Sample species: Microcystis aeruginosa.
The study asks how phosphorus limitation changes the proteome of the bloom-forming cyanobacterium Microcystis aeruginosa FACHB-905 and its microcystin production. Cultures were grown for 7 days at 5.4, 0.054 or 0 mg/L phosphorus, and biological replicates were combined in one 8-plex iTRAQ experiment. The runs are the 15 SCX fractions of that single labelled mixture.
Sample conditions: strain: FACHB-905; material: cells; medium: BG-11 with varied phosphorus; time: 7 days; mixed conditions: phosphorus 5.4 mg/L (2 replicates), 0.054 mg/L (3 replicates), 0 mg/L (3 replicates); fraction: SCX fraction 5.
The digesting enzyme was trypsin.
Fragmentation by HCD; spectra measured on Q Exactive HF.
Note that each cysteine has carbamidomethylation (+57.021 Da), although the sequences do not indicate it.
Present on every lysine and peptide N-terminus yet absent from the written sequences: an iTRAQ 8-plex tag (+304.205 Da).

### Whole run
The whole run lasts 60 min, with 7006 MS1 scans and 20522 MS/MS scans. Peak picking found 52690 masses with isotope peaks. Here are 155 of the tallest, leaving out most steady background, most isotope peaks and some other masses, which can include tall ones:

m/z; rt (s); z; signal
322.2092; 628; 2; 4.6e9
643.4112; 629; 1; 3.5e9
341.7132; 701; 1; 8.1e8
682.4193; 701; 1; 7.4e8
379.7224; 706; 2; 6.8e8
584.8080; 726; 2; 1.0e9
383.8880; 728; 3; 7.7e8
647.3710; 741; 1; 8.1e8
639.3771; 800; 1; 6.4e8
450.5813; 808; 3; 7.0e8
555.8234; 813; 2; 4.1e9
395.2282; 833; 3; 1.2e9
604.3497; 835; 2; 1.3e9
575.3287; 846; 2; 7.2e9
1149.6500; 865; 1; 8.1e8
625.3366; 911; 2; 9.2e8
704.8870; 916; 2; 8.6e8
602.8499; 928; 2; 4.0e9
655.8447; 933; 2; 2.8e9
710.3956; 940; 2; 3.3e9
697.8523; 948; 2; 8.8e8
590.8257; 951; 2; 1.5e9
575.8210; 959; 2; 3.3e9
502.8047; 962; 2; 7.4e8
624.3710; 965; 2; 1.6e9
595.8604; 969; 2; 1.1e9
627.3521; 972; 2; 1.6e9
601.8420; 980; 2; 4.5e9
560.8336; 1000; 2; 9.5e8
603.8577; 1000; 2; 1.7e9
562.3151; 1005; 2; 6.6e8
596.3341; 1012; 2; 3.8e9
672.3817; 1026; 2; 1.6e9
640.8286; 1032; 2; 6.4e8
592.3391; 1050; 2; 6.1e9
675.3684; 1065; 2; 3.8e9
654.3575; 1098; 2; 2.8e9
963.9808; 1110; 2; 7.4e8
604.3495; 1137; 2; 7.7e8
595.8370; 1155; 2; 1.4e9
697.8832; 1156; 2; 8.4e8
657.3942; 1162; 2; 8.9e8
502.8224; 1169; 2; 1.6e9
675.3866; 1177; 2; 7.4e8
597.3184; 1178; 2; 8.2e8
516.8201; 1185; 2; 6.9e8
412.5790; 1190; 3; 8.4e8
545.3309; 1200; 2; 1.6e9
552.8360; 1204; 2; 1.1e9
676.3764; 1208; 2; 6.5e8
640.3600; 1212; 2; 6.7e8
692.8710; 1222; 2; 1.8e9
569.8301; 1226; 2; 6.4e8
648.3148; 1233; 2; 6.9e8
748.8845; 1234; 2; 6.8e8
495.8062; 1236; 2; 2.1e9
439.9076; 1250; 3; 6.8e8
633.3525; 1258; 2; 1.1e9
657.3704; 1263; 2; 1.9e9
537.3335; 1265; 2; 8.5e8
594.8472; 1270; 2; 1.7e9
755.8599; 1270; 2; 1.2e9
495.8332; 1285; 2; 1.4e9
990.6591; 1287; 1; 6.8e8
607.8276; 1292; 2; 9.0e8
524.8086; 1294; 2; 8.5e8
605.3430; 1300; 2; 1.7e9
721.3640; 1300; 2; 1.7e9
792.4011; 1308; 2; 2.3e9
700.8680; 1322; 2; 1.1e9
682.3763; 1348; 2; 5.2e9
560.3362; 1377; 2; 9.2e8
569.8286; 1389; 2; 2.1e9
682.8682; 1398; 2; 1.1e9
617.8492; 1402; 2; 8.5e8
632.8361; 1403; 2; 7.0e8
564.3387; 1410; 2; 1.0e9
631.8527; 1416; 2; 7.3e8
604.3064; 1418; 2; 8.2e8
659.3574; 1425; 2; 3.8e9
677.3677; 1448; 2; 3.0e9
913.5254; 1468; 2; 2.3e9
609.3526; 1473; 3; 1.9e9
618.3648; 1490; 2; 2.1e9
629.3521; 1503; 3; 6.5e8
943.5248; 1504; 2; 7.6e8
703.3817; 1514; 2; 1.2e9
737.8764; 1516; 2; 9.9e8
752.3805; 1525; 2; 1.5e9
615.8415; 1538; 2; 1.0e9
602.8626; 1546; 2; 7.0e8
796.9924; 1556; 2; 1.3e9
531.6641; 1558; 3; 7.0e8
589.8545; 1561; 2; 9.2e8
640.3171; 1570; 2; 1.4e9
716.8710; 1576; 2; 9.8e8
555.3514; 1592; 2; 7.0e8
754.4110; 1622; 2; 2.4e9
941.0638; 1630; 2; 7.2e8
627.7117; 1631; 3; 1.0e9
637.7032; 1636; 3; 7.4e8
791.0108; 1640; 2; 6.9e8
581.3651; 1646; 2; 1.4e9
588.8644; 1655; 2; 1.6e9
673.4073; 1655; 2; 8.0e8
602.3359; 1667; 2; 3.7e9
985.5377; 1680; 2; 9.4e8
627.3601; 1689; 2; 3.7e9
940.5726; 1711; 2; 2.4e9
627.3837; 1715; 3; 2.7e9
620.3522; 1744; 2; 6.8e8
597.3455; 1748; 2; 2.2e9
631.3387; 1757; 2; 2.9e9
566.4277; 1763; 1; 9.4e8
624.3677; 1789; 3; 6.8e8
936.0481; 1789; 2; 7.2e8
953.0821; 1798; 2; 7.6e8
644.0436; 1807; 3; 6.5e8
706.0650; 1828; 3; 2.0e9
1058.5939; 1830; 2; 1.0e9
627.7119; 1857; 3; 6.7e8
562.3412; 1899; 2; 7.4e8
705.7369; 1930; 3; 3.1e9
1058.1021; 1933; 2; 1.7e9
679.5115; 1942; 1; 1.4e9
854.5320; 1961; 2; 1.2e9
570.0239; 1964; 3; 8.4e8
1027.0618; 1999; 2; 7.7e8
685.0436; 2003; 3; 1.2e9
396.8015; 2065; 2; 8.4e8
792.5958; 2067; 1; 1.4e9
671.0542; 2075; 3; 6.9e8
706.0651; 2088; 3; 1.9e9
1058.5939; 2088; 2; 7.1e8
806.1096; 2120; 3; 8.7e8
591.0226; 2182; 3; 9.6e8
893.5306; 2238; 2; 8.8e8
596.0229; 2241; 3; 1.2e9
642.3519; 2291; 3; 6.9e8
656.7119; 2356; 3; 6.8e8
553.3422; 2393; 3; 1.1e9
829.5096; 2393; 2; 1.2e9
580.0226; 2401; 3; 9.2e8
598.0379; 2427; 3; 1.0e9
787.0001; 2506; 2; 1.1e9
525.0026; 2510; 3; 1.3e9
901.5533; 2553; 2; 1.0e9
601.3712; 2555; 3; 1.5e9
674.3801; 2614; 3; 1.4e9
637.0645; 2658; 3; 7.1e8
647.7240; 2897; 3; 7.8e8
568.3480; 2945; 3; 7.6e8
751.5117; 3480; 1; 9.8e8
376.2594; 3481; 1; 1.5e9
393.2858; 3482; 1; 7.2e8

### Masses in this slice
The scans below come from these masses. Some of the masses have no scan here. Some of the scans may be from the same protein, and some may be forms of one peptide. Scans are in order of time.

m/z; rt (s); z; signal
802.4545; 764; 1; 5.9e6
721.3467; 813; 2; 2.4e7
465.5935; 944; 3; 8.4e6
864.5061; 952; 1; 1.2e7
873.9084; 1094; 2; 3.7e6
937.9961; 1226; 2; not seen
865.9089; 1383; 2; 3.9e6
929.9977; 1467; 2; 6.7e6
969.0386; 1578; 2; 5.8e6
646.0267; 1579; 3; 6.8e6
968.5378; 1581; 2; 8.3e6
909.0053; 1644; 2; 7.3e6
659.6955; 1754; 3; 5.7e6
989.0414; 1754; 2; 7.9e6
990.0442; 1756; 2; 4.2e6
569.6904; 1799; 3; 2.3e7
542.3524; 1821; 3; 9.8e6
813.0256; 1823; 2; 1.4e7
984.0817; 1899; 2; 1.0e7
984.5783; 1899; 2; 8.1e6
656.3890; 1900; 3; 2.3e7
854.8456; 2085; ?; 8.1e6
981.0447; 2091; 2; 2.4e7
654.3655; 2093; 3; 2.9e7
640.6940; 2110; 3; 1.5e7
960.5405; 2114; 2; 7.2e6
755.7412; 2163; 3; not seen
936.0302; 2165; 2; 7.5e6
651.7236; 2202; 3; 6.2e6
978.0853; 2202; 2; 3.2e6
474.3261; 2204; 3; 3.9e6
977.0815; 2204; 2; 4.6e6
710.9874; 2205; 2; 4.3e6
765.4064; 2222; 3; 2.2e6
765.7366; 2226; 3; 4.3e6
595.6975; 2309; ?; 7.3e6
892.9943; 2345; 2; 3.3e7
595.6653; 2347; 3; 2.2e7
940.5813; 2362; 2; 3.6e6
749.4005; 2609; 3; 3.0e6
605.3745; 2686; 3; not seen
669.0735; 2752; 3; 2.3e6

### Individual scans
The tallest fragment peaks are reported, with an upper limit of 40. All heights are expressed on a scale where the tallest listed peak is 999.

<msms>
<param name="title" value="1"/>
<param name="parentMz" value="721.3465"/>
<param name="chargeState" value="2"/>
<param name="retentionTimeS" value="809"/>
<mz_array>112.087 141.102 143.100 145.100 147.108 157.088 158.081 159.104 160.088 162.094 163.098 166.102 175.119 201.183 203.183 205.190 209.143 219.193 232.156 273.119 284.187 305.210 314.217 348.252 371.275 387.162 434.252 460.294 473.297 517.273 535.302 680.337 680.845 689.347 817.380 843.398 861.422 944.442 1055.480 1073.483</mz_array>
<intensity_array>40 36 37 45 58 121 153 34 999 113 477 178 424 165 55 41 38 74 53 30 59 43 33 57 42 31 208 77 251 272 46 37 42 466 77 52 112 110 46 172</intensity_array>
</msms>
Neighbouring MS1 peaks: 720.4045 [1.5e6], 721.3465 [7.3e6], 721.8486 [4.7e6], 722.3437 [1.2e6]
Identified fragments: 112.087 imm R-NH3, 175.119 y1, 273.119 y2-NH3, 387.162 y3-NH3, 434.252 b1, 517.273 y4, 535.302 b2, 689.347 parent-CH4SO²⁺, 843.398 y7-CH4SO, 861.422 b5-CH4SO, 944.442 y8-CH4SO
Proposed peptide: Q(+0.98)TM(+15.99)QN(+0.98)LNDR
Reliability: possible
Other possibilities: Q(+0.98)TM(+15.99)Q(+0.98)NLNDR, unlikely

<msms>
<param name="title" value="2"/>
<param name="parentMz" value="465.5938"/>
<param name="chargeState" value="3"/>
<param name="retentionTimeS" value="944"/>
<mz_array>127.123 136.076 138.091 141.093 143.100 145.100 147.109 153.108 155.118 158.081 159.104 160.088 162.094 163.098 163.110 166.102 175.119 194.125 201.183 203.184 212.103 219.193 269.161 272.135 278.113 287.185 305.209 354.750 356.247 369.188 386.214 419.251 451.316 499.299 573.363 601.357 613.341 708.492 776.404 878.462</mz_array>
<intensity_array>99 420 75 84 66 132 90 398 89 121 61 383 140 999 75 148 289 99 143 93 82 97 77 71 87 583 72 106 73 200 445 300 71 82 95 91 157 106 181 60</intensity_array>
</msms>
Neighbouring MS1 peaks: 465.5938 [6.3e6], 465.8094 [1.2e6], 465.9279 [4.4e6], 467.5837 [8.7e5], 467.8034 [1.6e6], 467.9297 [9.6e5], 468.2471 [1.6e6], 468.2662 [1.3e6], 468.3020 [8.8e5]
Identified fragments: 136.076 imm Y, 175.119 y1, 272.135 y2-NH3, 369.188 y3-NH3, 386.214 y3, 419.251 b1, 499.299 y4, 601.357 b3-H2O, 613.341 y5, 776.404 y6, 878.462 b5-H2O
Proposed peptide: NTVYNIPNR
Reliability: confident

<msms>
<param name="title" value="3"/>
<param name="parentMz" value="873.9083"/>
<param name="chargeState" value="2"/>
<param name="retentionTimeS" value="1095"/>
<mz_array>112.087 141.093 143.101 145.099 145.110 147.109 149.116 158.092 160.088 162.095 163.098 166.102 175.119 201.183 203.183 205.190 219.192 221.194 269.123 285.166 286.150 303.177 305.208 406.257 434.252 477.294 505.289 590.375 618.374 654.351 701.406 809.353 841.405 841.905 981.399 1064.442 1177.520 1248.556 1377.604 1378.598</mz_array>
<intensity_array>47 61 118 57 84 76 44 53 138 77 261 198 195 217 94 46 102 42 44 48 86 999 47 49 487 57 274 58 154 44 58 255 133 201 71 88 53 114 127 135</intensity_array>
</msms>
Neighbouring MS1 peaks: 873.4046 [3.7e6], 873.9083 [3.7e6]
Identified fragments: 112.087 imm R-NH3, 158.092 y1-NH3, 175.119 y1, 285.166 y2-H2O, 286.150 y2-NH3, 303.177 y2, 406.257 a1, 434.252 b1, 477.294 a2, 505.289 b2, 590.375 a3, 618.374 b3, 809.353 y6, 841.405 parent-CH4SO²⁺, 841.905 parent-CH4SO²⁺+i, 981.399 y8, 1064.442 y9-CH4SO, 1177.520 y10-CH4SO, 1248.556 y11-CH4SO
Proposed peptide: EALM(+15.99)GDYNNDQR at M+1
Reliability: confident

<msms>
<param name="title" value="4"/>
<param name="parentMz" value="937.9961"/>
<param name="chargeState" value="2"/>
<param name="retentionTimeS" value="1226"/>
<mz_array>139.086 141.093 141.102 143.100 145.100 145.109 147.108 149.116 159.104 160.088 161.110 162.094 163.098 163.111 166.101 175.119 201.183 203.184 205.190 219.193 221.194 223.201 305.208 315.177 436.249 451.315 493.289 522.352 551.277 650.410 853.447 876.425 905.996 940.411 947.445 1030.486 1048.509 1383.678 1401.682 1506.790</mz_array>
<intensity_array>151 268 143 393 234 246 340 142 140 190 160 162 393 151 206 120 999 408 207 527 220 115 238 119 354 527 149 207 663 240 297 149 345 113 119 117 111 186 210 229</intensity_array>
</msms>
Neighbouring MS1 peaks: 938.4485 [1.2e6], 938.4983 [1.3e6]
Identified fragments: 305.208 whole tag, 436.249 b1, 451.315 y1, 522.352 y2, 551.277 b2, 650.410 y4, 905.996 parent-CH4SO²⁺, 940.411 b7, 947.445 b8-CH4SO
Proposed peptide: MDM(+15.99)GGGAATLGAAK
Reliability: probable

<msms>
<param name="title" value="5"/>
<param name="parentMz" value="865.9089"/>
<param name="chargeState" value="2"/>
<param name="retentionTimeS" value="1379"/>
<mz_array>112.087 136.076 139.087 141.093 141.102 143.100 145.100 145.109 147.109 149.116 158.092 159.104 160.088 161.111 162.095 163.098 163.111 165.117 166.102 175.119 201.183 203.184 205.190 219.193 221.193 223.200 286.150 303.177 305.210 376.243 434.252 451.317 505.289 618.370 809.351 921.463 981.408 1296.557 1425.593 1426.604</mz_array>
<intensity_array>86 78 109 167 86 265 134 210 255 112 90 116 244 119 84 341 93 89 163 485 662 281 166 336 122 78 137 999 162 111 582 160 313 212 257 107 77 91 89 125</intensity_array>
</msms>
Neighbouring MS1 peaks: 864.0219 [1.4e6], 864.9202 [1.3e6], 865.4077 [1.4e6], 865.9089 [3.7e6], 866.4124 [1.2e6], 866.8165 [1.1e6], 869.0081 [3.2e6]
Identified fragments: 112.087 imm R-NH3, 136.076 imm Y, 158.092 y1-NH3, 175.119 y1, 286.150 y2-NH3, 303.177 y2, 305.210 whole tag, 434.252 b1, 505.289 b2, 618.370 b3, 809.351 y6, 921.463 b6, 981.408 y8, 1296.557 y11
Proposed peptide: EALMGDYNNDQR at M+1
Reliability: confident

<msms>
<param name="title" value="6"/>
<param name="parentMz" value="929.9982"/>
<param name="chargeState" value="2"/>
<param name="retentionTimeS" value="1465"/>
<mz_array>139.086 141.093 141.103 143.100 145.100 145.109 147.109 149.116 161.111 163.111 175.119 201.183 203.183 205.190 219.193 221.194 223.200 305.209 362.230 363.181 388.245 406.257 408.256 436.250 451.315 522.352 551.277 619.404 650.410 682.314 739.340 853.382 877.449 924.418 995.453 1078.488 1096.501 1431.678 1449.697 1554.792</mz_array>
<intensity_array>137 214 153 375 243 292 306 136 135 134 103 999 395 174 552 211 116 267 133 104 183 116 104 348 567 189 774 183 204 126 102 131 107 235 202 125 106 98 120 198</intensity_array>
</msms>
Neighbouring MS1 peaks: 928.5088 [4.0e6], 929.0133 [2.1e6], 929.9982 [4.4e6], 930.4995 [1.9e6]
Against scan 4, the neutral mass is about 16.00 Da lighter. The peaks in common include that scan's b1, b2, y1, y2 and y4. Moved by the same mass: scan 4's b7 to 924.418.
Identified fragments: 305.209 whole tag, 408.256 a1, 436.250 b1, 451.315 y1, 522.352 y2, 551.277 b2, 650.410 y4, 682.314 b3, 739.340 b4, 853.382 b6, 924.418 b7, 995.453 b8, 1078.488 b9-H2O, 1096.501 b9
Proposed peptide: MDMGGGAATLGAAK
Reliability: confident

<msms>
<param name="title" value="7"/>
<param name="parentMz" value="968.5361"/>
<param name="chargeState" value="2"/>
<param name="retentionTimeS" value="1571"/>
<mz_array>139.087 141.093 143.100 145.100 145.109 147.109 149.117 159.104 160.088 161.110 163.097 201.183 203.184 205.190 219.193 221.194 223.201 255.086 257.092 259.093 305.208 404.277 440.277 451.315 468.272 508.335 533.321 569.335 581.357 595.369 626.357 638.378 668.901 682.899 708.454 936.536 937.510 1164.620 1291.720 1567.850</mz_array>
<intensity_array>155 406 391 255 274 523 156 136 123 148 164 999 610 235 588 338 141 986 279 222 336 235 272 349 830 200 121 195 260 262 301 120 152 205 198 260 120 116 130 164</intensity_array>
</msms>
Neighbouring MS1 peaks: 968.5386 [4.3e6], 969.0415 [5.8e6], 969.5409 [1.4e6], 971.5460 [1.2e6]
Identified fragments: 305.208 whole tag, 440.277 a1, 451.315 y1, 468.272 b1, 508.335 y2, 581.357 b2, 595.369 y3, 638.378 b3, 708.454 y4, 936.536 parent-CH4SO²⁺, 1164.620 b9-CH4SO
Proposed peptide: YLGSM(+15.99)EGAVLSGK
Reliability: confident

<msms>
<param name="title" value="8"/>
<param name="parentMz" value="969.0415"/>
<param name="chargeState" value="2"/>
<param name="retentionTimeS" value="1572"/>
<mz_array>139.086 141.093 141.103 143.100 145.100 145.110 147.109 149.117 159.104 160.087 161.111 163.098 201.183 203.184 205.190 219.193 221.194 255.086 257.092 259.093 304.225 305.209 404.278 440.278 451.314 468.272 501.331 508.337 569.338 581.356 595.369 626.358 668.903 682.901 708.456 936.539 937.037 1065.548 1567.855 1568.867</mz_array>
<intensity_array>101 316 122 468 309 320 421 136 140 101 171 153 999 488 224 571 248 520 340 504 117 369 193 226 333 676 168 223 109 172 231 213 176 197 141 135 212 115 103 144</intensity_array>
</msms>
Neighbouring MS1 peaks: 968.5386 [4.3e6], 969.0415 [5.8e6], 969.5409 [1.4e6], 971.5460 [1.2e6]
Identified fragments: 305.209 whole tag, 440.278 a1, 451.314 y1, 468.272 b1, 508.337 y2, 581.356 b2, 595.369 y3, 708.456 y4, 936.539 parent-CH4SO²⁺, 937.037 parent-CH4SO²⁺+i, 1065.548 b8-CH4SO
Proposed peptide: YLGSM(+15.99)EGAVLSGK at M+1
Reliability: confident

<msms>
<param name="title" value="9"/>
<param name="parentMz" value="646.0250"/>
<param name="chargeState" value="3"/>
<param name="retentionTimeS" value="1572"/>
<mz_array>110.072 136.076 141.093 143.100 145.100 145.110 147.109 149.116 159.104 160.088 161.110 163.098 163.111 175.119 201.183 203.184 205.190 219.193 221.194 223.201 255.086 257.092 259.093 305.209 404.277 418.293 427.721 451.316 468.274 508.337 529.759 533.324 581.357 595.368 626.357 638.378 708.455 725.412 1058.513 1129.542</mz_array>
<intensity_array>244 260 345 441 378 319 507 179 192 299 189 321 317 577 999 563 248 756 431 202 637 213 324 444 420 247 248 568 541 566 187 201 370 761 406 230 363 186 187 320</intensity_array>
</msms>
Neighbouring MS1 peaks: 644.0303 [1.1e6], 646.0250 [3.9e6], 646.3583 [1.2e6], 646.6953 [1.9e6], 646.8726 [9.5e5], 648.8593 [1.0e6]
Same neutral mass as scan 7, at another charge and at about the same time. The peaks in common include scan 7's b1, b2, b3, y1, y2, y3 and y4.
Identified fragments: 136.076 imm Y, 305.209 whole tag, 451.316 y1, 468.274 b1, 508.337 y2, 581.357 b2, 595.368 y3, 638.378 b3, 708.455 y4, 725.412 b4, 1058.513 b7, 1129.542 b8
Proposed peptide: YLGSM(+15.99)EGAVLSGK
Reliability: confident

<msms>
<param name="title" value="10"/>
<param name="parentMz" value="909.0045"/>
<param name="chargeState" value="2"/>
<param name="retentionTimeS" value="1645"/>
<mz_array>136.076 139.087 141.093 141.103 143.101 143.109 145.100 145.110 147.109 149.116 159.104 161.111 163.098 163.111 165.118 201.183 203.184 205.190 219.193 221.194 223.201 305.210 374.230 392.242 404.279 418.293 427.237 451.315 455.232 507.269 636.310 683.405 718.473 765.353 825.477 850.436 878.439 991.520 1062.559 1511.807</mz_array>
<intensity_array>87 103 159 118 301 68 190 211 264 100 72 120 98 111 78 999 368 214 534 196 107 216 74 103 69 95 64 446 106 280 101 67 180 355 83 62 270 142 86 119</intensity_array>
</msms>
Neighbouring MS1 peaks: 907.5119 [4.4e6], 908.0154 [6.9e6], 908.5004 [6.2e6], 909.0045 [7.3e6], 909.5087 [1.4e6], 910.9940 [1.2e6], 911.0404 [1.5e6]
Identified fragments: 305.210 whole tag, 392.242 b1, 451.315 y1, 507.269 b2, 636.310 b3, 683.405 y3, 765.353 b4, 825.477 y5, 850.436 a5, 878.439 b5, 991.520 b6, 1062.559 b7
Proposed peptide: SDEEIIAATMK at M+1
Reliability: confident

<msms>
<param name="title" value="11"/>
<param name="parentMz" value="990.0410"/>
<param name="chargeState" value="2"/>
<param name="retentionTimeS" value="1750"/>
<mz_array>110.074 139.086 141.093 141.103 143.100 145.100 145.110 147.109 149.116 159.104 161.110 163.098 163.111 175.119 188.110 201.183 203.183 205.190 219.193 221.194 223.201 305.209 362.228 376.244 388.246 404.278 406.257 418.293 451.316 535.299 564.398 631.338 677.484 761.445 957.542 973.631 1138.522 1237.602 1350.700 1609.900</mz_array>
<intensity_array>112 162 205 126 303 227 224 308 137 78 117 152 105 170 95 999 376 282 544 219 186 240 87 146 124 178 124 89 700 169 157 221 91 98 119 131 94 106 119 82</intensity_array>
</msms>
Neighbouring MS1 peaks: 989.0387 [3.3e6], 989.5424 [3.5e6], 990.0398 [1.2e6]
Identified fragments: 305.209 whole tag, 406.257 b1, 451.316 y1, 535.299 b2, 564.398 y2, 677.484 y3
Proposed peptide: TEM(+15.99)ENEFVLIK at M+2
Reliability: probable
Other possibilities: TEM(+15.99)EN(+0.98)EFVLIK at M+1, unlikely

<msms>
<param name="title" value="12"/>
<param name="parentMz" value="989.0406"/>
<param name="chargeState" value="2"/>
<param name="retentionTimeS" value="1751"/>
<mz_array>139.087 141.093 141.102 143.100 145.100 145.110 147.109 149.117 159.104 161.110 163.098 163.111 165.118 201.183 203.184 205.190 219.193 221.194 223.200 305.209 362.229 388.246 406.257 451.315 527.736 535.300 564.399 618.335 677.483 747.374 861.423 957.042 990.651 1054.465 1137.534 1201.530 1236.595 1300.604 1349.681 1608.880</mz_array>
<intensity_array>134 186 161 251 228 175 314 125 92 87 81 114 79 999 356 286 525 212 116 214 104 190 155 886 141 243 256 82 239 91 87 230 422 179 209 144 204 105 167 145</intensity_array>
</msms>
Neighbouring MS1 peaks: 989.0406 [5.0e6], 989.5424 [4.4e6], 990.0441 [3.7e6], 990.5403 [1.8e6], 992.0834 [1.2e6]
Identified fragments: 305.209 whole tag, 406.257 b1, 451.315 y1, 535.300 b2, 564.399 y2, 618.335 b3-CH4SO, 677.483 y3, 747.374 b4-CH4SO, 861.423 b5-CH4SO, 957.042 parent-CH4SO²⁺, 1054.465 b6, 1137.534 b7-CH4SO, 1201.530 b7, 1236.595 b8-CH4SO, 1300.604 b8, 1349.681 b9-CH4SO
Proposed peptide: TEM(+15.99)ENEFVLIK
Reliability: confident

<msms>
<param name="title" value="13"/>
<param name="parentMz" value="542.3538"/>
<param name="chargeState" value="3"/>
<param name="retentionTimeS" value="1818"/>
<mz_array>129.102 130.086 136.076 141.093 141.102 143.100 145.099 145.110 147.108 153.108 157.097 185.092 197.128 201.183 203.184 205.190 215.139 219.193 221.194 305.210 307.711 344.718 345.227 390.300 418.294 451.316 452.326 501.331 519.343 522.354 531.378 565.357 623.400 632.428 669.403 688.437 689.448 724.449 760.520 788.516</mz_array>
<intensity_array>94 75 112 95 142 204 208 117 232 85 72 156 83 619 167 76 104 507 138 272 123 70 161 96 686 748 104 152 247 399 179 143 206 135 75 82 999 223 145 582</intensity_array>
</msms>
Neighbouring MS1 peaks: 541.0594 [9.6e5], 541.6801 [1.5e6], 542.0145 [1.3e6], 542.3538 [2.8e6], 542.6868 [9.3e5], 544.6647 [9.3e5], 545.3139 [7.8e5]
Identified fragments: 129.102 int(GV-CO), 157.097 int(GV), 197.128 int(TL-H2O), 215.139 int(TL), 305.210 whole tag, 390.300 a1, 418.294 b1, 451.316 y1, 501.331 b2-H2O, 519.343 b2, 522.354 y2, 623.400 y3, 632.428 b3, 689.448 b4, 724.449 y4, 760.520 a5, 788.516 b5
Proposed peptide: LTLGVITTAK
Reliability: confident

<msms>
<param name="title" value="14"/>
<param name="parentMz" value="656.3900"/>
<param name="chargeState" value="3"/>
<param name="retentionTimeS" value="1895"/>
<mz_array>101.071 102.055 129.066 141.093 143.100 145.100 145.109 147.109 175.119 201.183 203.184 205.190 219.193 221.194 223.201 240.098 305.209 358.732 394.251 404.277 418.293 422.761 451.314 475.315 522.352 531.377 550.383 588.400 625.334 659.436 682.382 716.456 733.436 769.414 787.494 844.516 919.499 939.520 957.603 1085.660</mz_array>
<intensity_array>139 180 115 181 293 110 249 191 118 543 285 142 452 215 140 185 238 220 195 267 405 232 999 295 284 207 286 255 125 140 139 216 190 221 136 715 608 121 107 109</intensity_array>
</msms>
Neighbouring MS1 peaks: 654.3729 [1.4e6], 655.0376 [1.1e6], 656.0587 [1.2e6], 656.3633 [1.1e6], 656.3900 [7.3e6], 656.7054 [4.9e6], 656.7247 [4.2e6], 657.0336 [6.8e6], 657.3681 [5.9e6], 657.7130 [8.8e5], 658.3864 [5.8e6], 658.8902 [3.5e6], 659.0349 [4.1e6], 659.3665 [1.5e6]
Identified fragments: 305.209 whole tag, 404.277 b1, 451.314 y1, 475.315 b2, 522.352 y2, 588.400 b3, 659.436 b4, 682.382 y3, 716.456 b5, 769.414 y4, 787.494 b6, 844.516 b7, 939.520 y6, 957.603 b8, 1085.660 b10
Proposed peptide: VAIAGAGLAGLSCAK
Reliability: confident

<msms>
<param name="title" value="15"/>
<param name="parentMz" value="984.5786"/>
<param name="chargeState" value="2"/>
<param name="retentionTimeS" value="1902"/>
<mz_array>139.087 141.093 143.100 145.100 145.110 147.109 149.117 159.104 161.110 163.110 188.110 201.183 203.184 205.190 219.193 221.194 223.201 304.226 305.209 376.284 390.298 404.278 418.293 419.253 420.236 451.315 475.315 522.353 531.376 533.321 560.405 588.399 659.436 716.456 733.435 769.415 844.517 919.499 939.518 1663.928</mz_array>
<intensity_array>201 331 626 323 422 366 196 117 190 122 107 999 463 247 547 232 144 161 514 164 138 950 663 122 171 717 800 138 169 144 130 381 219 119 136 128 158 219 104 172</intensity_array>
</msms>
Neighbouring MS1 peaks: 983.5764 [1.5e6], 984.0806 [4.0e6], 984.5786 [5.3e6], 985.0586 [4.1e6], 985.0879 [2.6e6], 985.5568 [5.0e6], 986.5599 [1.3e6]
Identified fragments: 305.209 whole tag, 376.284 a1, 404.278 b1, 451.315 y1, 475.315 b2, 522.353 y2, 560.405 a3, 588.399 b3, 659.436 b4, 716.456 b5, 769.415 y4, 844.517 b7, 939.518 y6
Proposed peptide: VAIAGAGLAGLSCAK at M+1
Reliability: confident

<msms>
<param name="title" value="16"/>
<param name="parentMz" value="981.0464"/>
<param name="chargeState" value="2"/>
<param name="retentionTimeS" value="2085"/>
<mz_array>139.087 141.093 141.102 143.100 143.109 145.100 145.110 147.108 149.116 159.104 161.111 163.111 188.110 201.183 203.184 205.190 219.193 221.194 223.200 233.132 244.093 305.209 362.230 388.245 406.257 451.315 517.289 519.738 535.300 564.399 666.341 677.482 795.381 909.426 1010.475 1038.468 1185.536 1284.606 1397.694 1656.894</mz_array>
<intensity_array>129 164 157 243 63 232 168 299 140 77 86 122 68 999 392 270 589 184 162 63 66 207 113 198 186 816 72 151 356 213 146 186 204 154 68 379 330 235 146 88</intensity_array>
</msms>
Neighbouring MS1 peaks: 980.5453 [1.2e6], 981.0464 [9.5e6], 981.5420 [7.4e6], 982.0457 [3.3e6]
Compared with scan 12, this peptide measures about 15.99 Da lighter. Shared peaks include that scan's b1, b2, y1, y2 and y3. Moved by the same mass: that scan's b6 to 1038.468, b7 to 1185.536, b8 to 1284.606.
Identified fragments: 305.209 whole tag, 406.257 b1, 451.315 y1, 517.289 b2-H2O, 535.300 b2, 564.399 y2, 666.341 b3, 677.482 y3, 795.381 b4, 909.426 b5, 1010.475 a6, 1038.468 b6, 1185.536 b7, 1284.606 b8, 1397.694 b9
Proposed peptide: TEMENEFVLIK
Reliability: confident

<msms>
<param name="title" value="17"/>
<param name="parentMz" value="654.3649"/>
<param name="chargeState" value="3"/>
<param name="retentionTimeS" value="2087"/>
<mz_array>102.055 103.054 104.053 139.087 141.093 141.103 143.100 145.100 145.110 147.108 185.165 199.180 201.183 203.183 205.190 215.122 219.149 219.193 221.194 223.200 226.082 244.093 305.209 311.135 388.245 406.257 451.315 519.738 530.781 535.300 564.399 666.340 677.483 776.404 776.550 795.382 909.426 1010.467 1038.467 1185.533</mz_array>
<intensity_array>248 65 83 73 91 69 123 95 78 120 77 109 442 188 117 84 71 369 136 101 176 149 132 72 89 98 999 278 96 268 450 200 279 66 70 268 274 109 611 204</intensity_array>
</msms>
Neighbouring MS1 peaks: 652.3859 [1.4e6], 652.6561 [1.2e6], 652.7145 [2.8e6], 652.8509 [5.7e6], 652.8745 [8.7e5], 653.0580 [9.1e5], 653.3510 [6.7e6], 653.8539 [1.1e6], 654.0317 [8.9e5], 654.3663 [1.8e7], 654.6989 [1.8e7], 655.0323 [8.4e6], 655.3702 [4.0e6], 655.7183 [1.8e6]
The same neutral mass as scan 16, at another charge and at about the same time. Recurring here: scan 16's b3, b4, b5, b6, b7, y1, y2 and y3.
Identified fragments: 102.055 imm E, 104.053 imm M, 226.082 int(EN-H2O), 244.093 int(EN), 305.209 whole tag, 406.257 b1, 451.315 y1, 535.300 b2, 564.399 y2, 666.340 b3, 677.483 y3, 776.550 y4, 795.382 b4, 909.426 b5, 1010.467 a6, 1038.467 b6, 1185.533 b7
Proposed peptide: TEMENEFVLIK
Reliability: confident

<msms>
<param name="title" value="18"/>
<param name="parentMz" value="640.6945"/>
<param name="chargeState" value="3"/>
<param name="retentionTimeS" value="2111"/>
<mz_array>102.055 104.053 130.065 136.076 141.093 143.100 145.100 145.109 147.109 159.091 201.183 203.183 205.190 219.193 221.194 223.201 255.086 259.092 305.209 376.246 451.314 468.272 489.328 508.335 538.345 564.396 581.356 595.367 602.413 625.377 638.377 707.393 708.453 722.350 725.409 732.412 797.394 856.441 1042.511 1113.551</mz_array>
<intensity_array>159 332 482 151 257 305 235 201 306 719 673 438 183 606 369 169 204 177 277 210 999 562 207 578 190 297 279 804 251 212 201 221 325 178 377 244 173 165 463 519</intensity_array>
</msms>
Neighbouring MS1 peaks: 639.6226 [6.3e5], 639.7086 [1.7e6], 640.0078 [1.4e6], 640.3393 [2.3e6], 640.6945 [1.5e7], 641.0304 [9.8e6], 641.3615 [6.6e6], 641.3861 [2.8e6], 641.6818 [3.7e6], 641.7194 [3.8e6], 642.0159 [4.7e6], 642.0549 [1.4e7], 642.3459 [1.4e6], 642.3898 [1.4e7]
Against scan 9, the neutral mass is about 15.99 Da lighter. Shared peaks include that scan's b1, b2, b3, b4, y1, y2, y3 and y4. Shifted by that mass: that scan's b7 to 1042.511, b8 to 1113.551.
Identified fragments: 102.055 imm E, 104.053 imm M, 136.076 imm Y, 305.209 whole tag, 451.314 y1, 468.272 b1, 508.335 y2, 581.356 b2, 595.367 y3, 638.377 b3, 707.393 b4-H2O, 708.453 y4, 725.409 b4, 856.441 b5, 1042.511 b7, 1113.551 b8
Proposed peptide: YLGSMEGAVLSGK
Reliability: confident

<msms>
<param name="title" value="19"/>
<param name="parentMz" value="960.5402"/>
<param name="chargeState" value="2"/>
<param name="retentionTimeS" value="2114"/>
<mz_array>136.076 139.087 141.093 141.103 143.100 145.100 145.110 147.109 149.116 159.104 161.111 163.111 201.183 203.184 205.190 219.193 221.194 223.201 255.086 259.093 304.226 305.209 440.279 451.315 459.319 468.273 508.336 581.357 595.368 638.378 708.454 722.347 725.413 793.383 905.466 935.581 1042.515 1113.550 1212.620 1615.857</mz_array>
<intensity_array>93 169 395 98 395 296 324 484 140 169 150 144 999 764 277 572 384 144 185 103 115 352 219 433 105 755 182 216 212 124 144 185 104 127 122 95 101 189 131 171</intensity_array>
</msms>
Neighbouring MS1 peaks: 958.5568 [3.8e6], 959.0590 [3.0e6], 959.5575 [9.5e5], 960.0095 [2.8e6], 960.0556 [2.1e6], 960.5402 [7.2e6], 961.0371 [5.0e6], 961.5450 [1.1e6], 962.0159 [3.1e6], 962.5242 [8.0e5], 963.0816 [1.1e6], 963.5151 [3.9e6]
The same neutral mass as scan 18, at another charge and at about the same time. The peaks in common include that scan's b3, b4, b7, b8, y1, y2, y3 and y4.
Identified fragments: 136.076 imm Y, 305.209 whole tag, 440.279 a1, 451.315 y1, 468.273 b1, 508.336 y2, 581.357 b2, 595.368 y3, 638.378 b3, 708.454 y4, 725.413 b4, 935.581 y7, 1042.515 b7, 1113.550 b8, 1212.620 b9
Proposed peptide: YLGSMEGAVLSGK
Reliability: confident

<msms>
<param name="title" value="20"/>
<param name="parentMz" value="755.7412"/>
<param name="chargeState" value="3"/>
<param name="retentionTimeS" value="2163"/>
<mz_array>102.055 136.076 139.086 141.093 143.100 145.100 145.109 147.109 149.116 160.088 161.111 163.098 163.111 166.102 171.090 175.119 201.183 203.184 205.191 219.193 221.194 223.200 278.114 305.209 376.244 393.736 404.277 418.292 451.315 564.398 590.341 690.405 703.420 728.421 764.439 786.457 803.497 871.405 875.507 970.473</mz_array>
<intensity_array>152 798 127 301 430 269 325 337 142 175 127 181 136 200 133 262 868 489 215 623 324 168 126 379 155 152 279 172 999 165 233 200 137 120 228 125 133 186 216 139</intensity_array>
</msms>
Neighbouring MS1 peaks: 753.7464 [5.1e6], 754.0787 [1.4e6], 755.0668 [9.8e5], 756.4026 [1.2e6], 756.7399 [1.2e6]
Identified fragments: 102.055 imm E, 136.076 imm Y, 305.209 whole tag, 404.277 b1, 451.315 y1, 590.341 b3, 703.420 b4, 764.439 y4, 786.457 b5-H2O, 875.507 b6
Proposed peptide: VADLTAFYNAEPTDK at M+2
Reliability: likely

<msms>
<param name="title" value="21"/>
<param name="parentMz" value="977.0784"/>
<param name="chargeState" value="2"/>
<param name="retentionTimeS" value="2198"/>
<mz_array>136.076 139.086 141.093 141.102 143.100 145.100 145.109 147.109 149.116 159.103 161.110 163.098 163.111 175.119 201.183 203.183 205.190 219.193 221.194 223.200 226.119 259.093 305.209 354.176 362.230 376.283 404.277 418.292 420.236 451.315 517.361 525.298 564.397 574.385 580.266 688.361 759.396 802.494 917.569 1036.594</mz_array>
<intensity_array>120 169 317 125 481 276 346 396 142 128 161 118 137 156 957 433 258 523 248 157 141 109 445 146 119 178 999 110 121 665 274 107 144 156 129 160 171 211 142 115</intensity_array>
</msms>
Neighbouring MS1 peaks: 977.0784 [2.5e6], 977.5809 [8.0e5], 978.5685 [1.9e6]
Identified fragments: 305.209 whole tag, 354.176 int(PQQ), 376.283 a1, 404.277 b1, 451.315 y1, 517.361 b2, 564.397 y2, 574.385 b3, 802.494 b5, 917.569 y5, 1036.594 b7
Proposed peptide: VIGLDFSPQQLK
Reliability: confident

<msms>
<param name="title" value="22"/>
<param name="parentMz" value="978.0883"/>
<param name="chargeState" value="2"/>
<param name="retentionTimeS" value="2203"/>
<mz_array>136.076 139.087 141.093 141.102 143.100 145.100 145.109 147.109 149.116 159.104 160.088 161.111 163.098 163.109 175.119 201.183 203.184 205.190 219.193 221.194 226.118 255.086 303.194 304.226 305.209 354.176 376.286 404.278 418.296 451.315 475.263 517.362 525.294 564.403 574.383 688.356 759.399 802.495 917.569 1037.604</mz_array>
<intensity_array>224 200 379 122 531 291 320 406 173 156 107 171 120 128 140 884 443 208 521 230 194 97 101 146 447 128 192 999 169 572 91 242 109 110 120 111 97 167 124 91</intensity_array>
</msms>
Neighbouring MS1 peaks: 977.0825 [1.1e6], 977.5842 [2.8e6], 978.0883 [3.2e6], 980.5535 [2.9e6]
Identified fragments: 305.209 whole tag, 354.176 int(PQQ), 376.286 a1, 404.278 b1, 451.315 y1, 517.362 b2, 564.403 y2, 574.383 b3, 802.495 b5, 917.569 y5
Proposed peptide: VIGLDFSPQQLK at M+2
Reliability: confident

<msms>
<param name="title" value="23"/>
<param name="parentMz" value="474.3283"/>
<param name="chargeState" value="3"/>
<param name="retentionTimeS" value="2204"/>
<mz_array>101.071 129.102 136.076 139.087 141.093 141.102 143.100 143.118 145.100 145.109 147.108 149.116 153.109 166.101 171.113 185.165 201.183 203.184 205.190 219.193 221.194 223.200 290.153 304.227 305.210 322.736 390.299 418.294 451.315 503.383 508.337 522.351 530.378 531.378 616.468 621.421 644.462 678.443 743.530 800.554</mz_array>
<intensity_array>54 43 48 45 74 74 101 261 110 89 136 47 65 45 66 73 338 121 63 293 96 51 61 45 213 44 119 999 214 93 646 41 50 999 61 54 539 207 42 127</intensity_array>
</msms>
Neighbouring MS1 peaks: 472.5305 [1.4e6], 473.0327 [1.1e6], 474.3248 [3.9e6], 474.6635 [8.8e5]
Identified fragments: 143.118 int(GL-CO), 171.113 int(GL), 305.210 whole tag, 390.299 a1, 418.294 b1, 451.315 y1, 503.383 a2, 508.337 y2, 531.378 b2, 616.468 a3, 621.421 y3, 644.462 b3, 678.443 y4, 743.530 b4, 800.554 b5
Proposed peptide: LILVGLGK
Reliability: confident

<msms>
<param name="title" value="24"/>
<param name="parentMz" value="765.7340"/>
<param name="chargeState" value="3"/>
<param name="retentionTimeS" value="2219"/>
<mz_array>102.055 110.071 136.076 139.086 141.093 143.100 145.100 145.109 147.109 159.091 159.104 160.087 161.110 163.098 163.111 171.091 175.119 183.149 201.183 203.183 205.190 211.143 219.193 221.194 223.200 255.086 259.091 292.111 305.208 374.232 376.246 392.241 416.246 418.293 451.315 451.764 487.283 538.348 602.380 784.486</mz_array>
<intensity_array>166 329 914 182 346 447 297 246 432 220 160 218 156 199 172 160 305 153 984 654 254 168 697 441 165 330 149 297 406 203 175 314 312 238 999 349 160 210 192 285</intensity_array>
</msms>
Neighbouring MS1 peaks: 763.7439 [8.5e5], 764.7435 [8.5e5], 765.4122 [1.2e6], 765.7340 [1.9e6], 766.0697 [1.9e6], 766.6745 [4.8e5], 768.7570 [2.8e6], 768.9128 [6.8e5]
Identified fragments: no ion series assigned
Proposed peptide: not identified

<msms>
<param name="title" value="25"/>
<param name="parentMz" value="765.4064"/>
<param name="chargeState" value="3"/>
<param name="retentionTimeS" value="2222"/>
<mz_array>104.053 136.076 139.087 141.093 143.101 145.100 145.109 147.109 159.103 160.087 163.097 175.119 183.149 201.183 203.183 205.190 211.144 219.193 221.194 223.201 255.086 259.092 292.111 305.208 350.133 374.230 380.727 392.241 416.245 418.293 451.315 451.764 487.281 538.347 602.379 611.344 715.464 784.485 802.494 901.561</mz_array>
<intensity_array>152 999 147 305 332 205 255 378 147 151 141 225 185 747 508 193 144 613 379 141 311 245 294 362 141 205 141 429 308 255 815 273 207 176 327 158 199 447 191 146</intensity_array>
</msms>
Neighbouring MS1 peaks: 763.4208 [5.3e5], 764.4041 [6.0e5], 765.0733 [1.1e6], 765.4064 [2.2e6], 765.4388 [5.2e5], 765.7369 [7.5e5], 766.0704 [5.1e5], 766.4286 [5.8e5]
Identified fragments: 104.053 imm M, 136.076 imm Y, 305.208 whole tag, 350.133 int(YAD), 392.241 b1, 451.315 y1, 602.379 b3, 611.344 y2, 715.464 b4, 784.485 b5-H2O, 802.494 b5, 901.561 b6
Proposed peptide: SPLLSVYADMSNTCK
Reliability: probable

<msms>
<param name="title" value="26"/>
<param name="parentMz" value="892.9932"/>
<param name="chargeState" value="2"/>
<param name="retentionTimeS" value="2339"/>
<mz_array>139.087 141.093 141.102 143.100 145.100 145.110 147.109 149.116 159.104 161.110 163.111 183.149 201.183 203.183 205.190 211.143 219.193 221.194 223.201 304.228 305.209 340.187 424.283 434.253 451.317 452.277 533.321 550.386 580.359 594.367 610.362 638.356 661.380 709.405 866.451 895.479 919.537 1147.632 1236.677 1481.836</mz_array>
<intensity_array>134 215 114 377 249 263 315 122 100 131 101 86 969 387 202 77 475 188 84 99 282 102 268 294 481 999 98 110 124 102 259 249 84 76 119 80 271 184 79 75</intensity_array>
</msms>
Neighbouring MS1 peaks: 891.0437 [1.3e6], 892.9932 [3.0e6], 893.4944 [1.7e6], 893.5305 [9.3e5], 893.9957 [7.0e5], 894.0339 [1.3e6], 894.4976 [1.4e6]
Identified fragments: 305.209 whole tag, 340.187 int(PLE), 424.283 a1, 451.317 y1, 452.277 b1, 580.359 y2, 610.362 a2, 638.356 b2, 709.405 y3, 866.451 b4, 919.537 y5, 1147.632 y7
Proposed peptide: FWPMPLEEK
Reliability: confident

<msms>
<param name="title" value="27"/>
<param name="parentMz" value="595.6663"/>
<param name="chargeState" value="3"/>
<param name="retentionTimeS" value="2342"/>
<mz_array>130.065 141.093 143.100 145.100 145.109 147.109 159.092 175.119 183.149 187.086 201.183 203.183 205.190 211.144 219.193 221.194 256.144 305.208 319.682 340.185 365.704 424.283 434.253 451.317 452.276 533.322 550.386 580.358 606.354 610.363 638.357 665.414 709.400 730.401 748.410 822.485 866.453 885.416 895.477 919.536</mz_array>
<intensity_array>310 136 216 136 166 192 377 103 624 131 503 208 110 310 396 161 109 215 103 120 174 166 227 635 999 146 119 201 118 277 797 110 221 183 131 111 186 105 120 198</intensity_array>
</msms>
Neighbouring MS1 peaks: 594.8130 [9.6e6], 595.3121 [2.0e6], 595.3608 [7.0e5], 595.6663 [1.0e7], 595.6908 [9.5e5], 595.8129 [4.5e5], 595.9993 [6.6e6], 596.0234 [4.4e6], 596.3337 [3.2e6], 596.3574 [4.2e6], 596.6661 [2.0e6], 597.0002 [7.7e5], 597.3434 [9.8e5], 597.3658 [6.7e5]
Same neutral mass as scan 26, in a different charge state and at about the same time. Shared peaks include scan 26's b1, b2, b4, y1, y2, y3 and y5.
Identified fragments: 159.092 imm W, 183.149 int(PL-CO), 211.144 int(PL), 305.208 whole tag, 340.185 int(PLE), 424.283 a1, 451.317 y1, 452.276 b1, 580.358 y2, 610.363 a2, 638.357 b2, 709.400 y3, 822.485 y4, 866.453 b4, 919.536 y5
Proposed peptide: FWPMPLEEK
Reliability: confident

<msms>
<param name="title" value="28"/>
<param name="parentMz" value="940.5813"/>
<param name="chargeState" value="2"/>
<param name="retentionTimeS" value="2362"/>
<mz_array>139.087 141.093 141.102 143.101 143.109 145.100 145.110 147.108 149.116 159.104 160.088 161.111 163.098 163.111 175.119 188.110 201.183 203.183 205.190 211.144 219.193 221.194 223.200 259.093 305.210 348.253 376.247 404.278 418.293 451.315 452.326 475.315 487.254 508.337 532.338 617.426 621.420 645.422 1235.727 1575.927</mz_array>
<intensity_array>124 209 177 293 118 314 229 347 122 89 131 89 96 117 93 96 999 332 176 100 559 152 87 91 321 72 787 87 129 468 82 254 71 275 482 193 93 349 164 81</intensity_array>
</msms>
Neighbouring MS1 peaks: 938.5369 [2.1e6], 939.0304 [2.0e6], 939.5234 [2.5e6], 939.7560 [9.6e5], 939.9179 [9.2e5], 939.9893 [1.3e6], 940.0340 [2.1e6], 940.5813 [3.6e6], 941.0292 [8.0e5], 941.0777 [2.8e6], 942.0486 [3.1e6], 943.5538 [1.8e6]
Identified fragments: 305.210 whole tag, 348.253 a1, 376.247 b1, 451.315 y1, 475.315 b2, 487.254 int(PLFE), 508.337 y2, 532.338 b3, 617.426 a4, 621.420 y3, 645.422 b4, 1235.727 y8
Proposed peptide: AVGLPLFEQIGK
Reliability: probable

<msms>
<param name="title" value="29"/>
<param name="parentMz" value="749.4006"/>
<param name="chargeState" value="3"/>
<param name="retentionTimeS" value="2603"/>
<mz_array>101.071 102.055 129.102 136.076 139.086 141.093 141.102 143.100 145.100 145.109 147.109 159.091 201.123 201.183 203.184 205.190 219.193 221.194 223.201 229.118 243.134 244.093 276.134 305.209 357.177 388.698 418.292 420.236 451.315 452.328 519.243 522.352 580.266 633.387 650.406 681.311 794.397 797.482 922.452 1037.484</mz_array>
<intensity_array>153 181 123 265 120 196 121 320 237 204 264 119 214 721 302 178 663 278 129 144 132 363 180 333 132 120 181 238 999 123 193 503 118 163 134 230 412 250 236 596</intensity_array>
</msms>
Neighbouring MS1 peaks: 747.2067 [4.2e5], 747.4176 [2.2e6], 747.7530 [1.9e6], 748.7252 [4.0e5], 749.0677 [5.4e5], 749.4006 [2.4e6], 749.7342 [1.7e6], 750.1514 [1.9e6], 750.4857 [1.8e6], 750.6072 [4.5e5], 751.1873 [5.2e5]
Identified fragments: 101.071 imm Q, 102.055 imm E, 305.209 whole tag, 420.236 b1, 451.315 y1, 522.352 y2, 580.266 b2, 633.387 y3-NH3, 650.406 y3, 681.311 b3, 794.397 b4, 797.482 y4, 922.452 b5, 1037.484 b6
Proposed peptide: DCTLQDLEAVFQAK
Reliability: confident

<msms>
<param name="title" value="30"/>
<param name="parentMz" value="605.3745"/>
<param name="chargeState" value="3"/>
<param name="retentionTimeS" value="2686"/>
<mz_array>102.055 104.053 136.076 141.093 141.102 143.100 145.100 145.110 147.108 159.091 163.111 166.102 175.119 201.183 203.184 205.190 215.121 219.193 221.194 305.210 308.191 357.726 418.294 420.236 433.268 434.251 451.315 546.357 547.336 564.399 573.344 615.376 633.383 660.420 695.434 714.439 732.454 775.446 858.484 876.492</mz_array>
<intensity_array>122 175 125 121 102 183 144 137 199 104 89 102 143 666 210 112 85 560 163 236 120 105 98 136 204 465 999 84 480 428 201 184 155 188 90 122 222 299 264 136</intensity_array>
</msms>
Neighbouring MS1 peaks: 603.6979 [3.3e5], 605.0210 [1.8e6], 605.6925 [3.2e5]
Identified fragments: 305.210 whole tag, 433.268 b1, 451.315 y1, 546.357 b2, 564.399 y2, 615.376 b3-H2O, 633.383 b3, 714.439 b4-H2O, 732.454 b4
Proposed peptide: QLSVIADAFLK at M+1
Reliability: confident

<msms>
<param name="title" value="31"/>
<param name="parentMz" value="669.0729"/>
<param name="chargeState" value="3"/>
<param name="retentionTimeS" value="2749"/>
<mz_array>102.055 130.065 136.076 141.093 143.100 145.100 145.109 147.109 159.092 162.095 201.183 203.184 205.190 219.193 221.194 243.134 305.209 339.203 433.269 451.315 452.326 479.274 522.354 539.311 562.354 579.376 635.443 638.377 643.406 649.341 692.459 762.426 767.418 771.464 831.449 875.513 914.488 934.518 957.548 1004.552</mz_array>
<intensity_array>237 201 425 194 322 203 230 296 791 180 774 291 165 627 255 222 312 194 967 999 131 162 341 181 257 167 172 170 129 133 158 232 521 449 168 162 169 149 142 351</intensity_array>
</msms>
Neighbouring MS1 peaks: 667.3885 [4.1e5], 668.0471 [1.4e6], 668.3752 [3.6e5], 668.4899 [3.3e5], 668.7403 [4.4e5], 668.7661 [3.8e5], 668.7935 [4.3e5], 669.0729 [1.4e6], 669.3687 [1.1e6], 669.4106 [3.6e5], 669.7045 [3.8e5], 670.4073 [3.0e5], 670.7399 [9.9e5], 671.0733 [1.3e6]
Identified fragments: 102.055 imm E, 159.092 imm W, 339.203 int(PLQ), 433.269 b1, 451.315 y1, 562.354 y2-NH3, 579.376 y2, 643.406 b3, 692.459 y3, 771.464 b4, 957.548 b5
Proposed peptide: QPLQWLELIQK at M+1
Reliability: confident

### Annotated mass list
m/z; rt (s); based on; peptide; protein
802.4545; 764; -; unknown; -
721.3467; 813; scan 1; Q(+0.98)TM(+15.99)QN(+0.98)LNDR (site uncertain); -
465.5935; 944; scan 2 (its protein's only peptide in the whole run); NTVYNIPNR; Uncharacterized protein (B0JFY4) (rests on one peptide)
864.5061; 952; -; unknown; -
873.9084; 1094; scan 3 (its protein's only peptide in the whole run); EALM(+15.99)GDYNNDQR at M+1; Uncharacterized protein (B0JFY4) (rests on one peptide)
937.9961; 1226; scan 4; MDM(+15.99)GGGAATLGAAK; pepA
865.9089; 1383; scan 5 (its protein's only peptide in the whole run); EALMGDYNNDQR at M+1; Uncharacterized protein (B0JFY4) (rests on one peptide)
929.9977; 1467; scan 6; MDMGGGAATLGAAK; pepA
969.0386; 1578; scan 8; YLGSM(+15.99)EGAVLSGK at M+1; pds
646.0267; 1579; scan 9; YLGSM(+15.99)EGAVLSGK; pds
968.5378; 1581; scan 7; YLGSM(+15.99)EGAVLSGK; pds
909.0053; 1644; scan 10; SDEEIIAATMK at M+1; pds
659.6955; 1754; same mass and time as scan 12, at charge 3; TEM(+15.99)ENEFVLIK; -
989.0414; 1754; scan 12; TEM(+15.99)ENEFVLIK; -
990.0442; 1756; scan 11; TEM(+15.99)ENEFVLIK at M+2; -
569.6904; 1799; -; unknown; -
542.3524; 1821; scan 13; LTLGVITTAK; Transcriptional regulator (B0JUZ9)
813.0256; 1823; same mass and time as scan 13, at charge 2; LTLGVITTAK; Transcriptional regulator (B0JUZ9)
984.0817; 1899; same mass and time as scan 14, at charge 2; VAIAGAGLAGLSCAK; pds
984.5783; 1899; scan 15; VAIAGAGLAGLSCAK at M+1; pds
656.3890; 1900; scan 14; VAIAGAGLAGLSCAK; pds
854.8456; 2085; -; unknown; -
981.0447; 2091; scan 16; TEMENEFVLIK; -
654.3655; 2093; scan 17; TEMENEFVLIK; -
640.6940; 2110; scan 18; YLGSMEGAVLSGK; pds
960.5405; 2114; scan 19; YLGSMEGAVLSGK; pds
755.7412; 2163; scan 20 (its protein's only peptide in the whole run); VADLTAFYNAEPTDK at M+2 (uncertain); pstB, if the peptide is right (rests on one peptide)
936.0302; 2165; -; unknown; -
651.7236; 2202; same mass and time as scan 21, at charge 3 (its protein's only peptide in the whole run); VIGLDFSPQQLK; menG (rests on one peptide)
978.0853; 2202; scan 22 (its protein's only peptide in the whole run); VIGLDFSPQQLK at M+2; menG (rests on one peptide)
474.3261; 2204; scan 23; LILVGLGK; pepA
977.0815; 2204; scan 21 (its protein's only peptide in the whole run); VIGLDFSPQQLK; menG (rests on one peptide)
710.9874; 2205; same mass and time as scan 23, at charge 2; LILVGLGK; pepA
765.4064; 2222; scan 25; SPLLSVYADMSNTCK; pds
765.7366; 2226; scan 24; unknown; -
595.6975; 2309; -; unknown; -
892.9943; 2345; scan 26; FWPMPLEEK; pepA
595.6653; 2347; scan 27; FWPMPLEEK; pepA
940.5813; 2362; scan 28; AVGLPLFEQIGK; Transcriptional regulator (B0JUZ9)
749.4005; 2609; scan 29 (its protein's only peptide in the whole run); DCTLQDLEAVFQAK; mcyG (rests on one peptide)
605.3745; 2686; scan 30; QLSVIADAFLK at M+1; Transcriptional regulator (B0JUZ9)
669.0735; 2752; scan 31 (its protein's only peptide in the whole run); QPLQWLELIQK at M+1; mcyG (rests on one peptide)

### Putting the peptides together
- Scans 2, 3 and 5: 2 peptides of Uncharacterized protein (MAE_21670, B0JFY4). These scans cover residues 39-47 and 72-83 of its 213 residues.
- Scans 4, 6, 23, 26 and 27: 3 peptides of Probable cytosol aminopeptidase (pepA, B0JL23). These scans cover residues 73-80, 281-294 and 406-414 of its 490 residues.
- Scans 7, 8, 9, 10, 14, 15, 18, 19 and 25: 4 peptides of Phytoene dehydrogenase (pds, B0JT71). These scans cover residues 3-17, 325-339, 363-373 and 435-447 of its 476 residues.
- Scans 13, 28 and 30: 3 peptides of Transcriptional regulator (MAE_15110, B0JUZ9). These scans cover residues 45-56, 96-105 and 279-289 of its 314 residues.
- Scans 29 and 31: 2 peptides of Phenolphthiocerol/phthiocerol polyketide synthase subunit E (mcyG, B0JPW1). These scans cover residues 255-265 and 2341-2354 of its 2631 residues.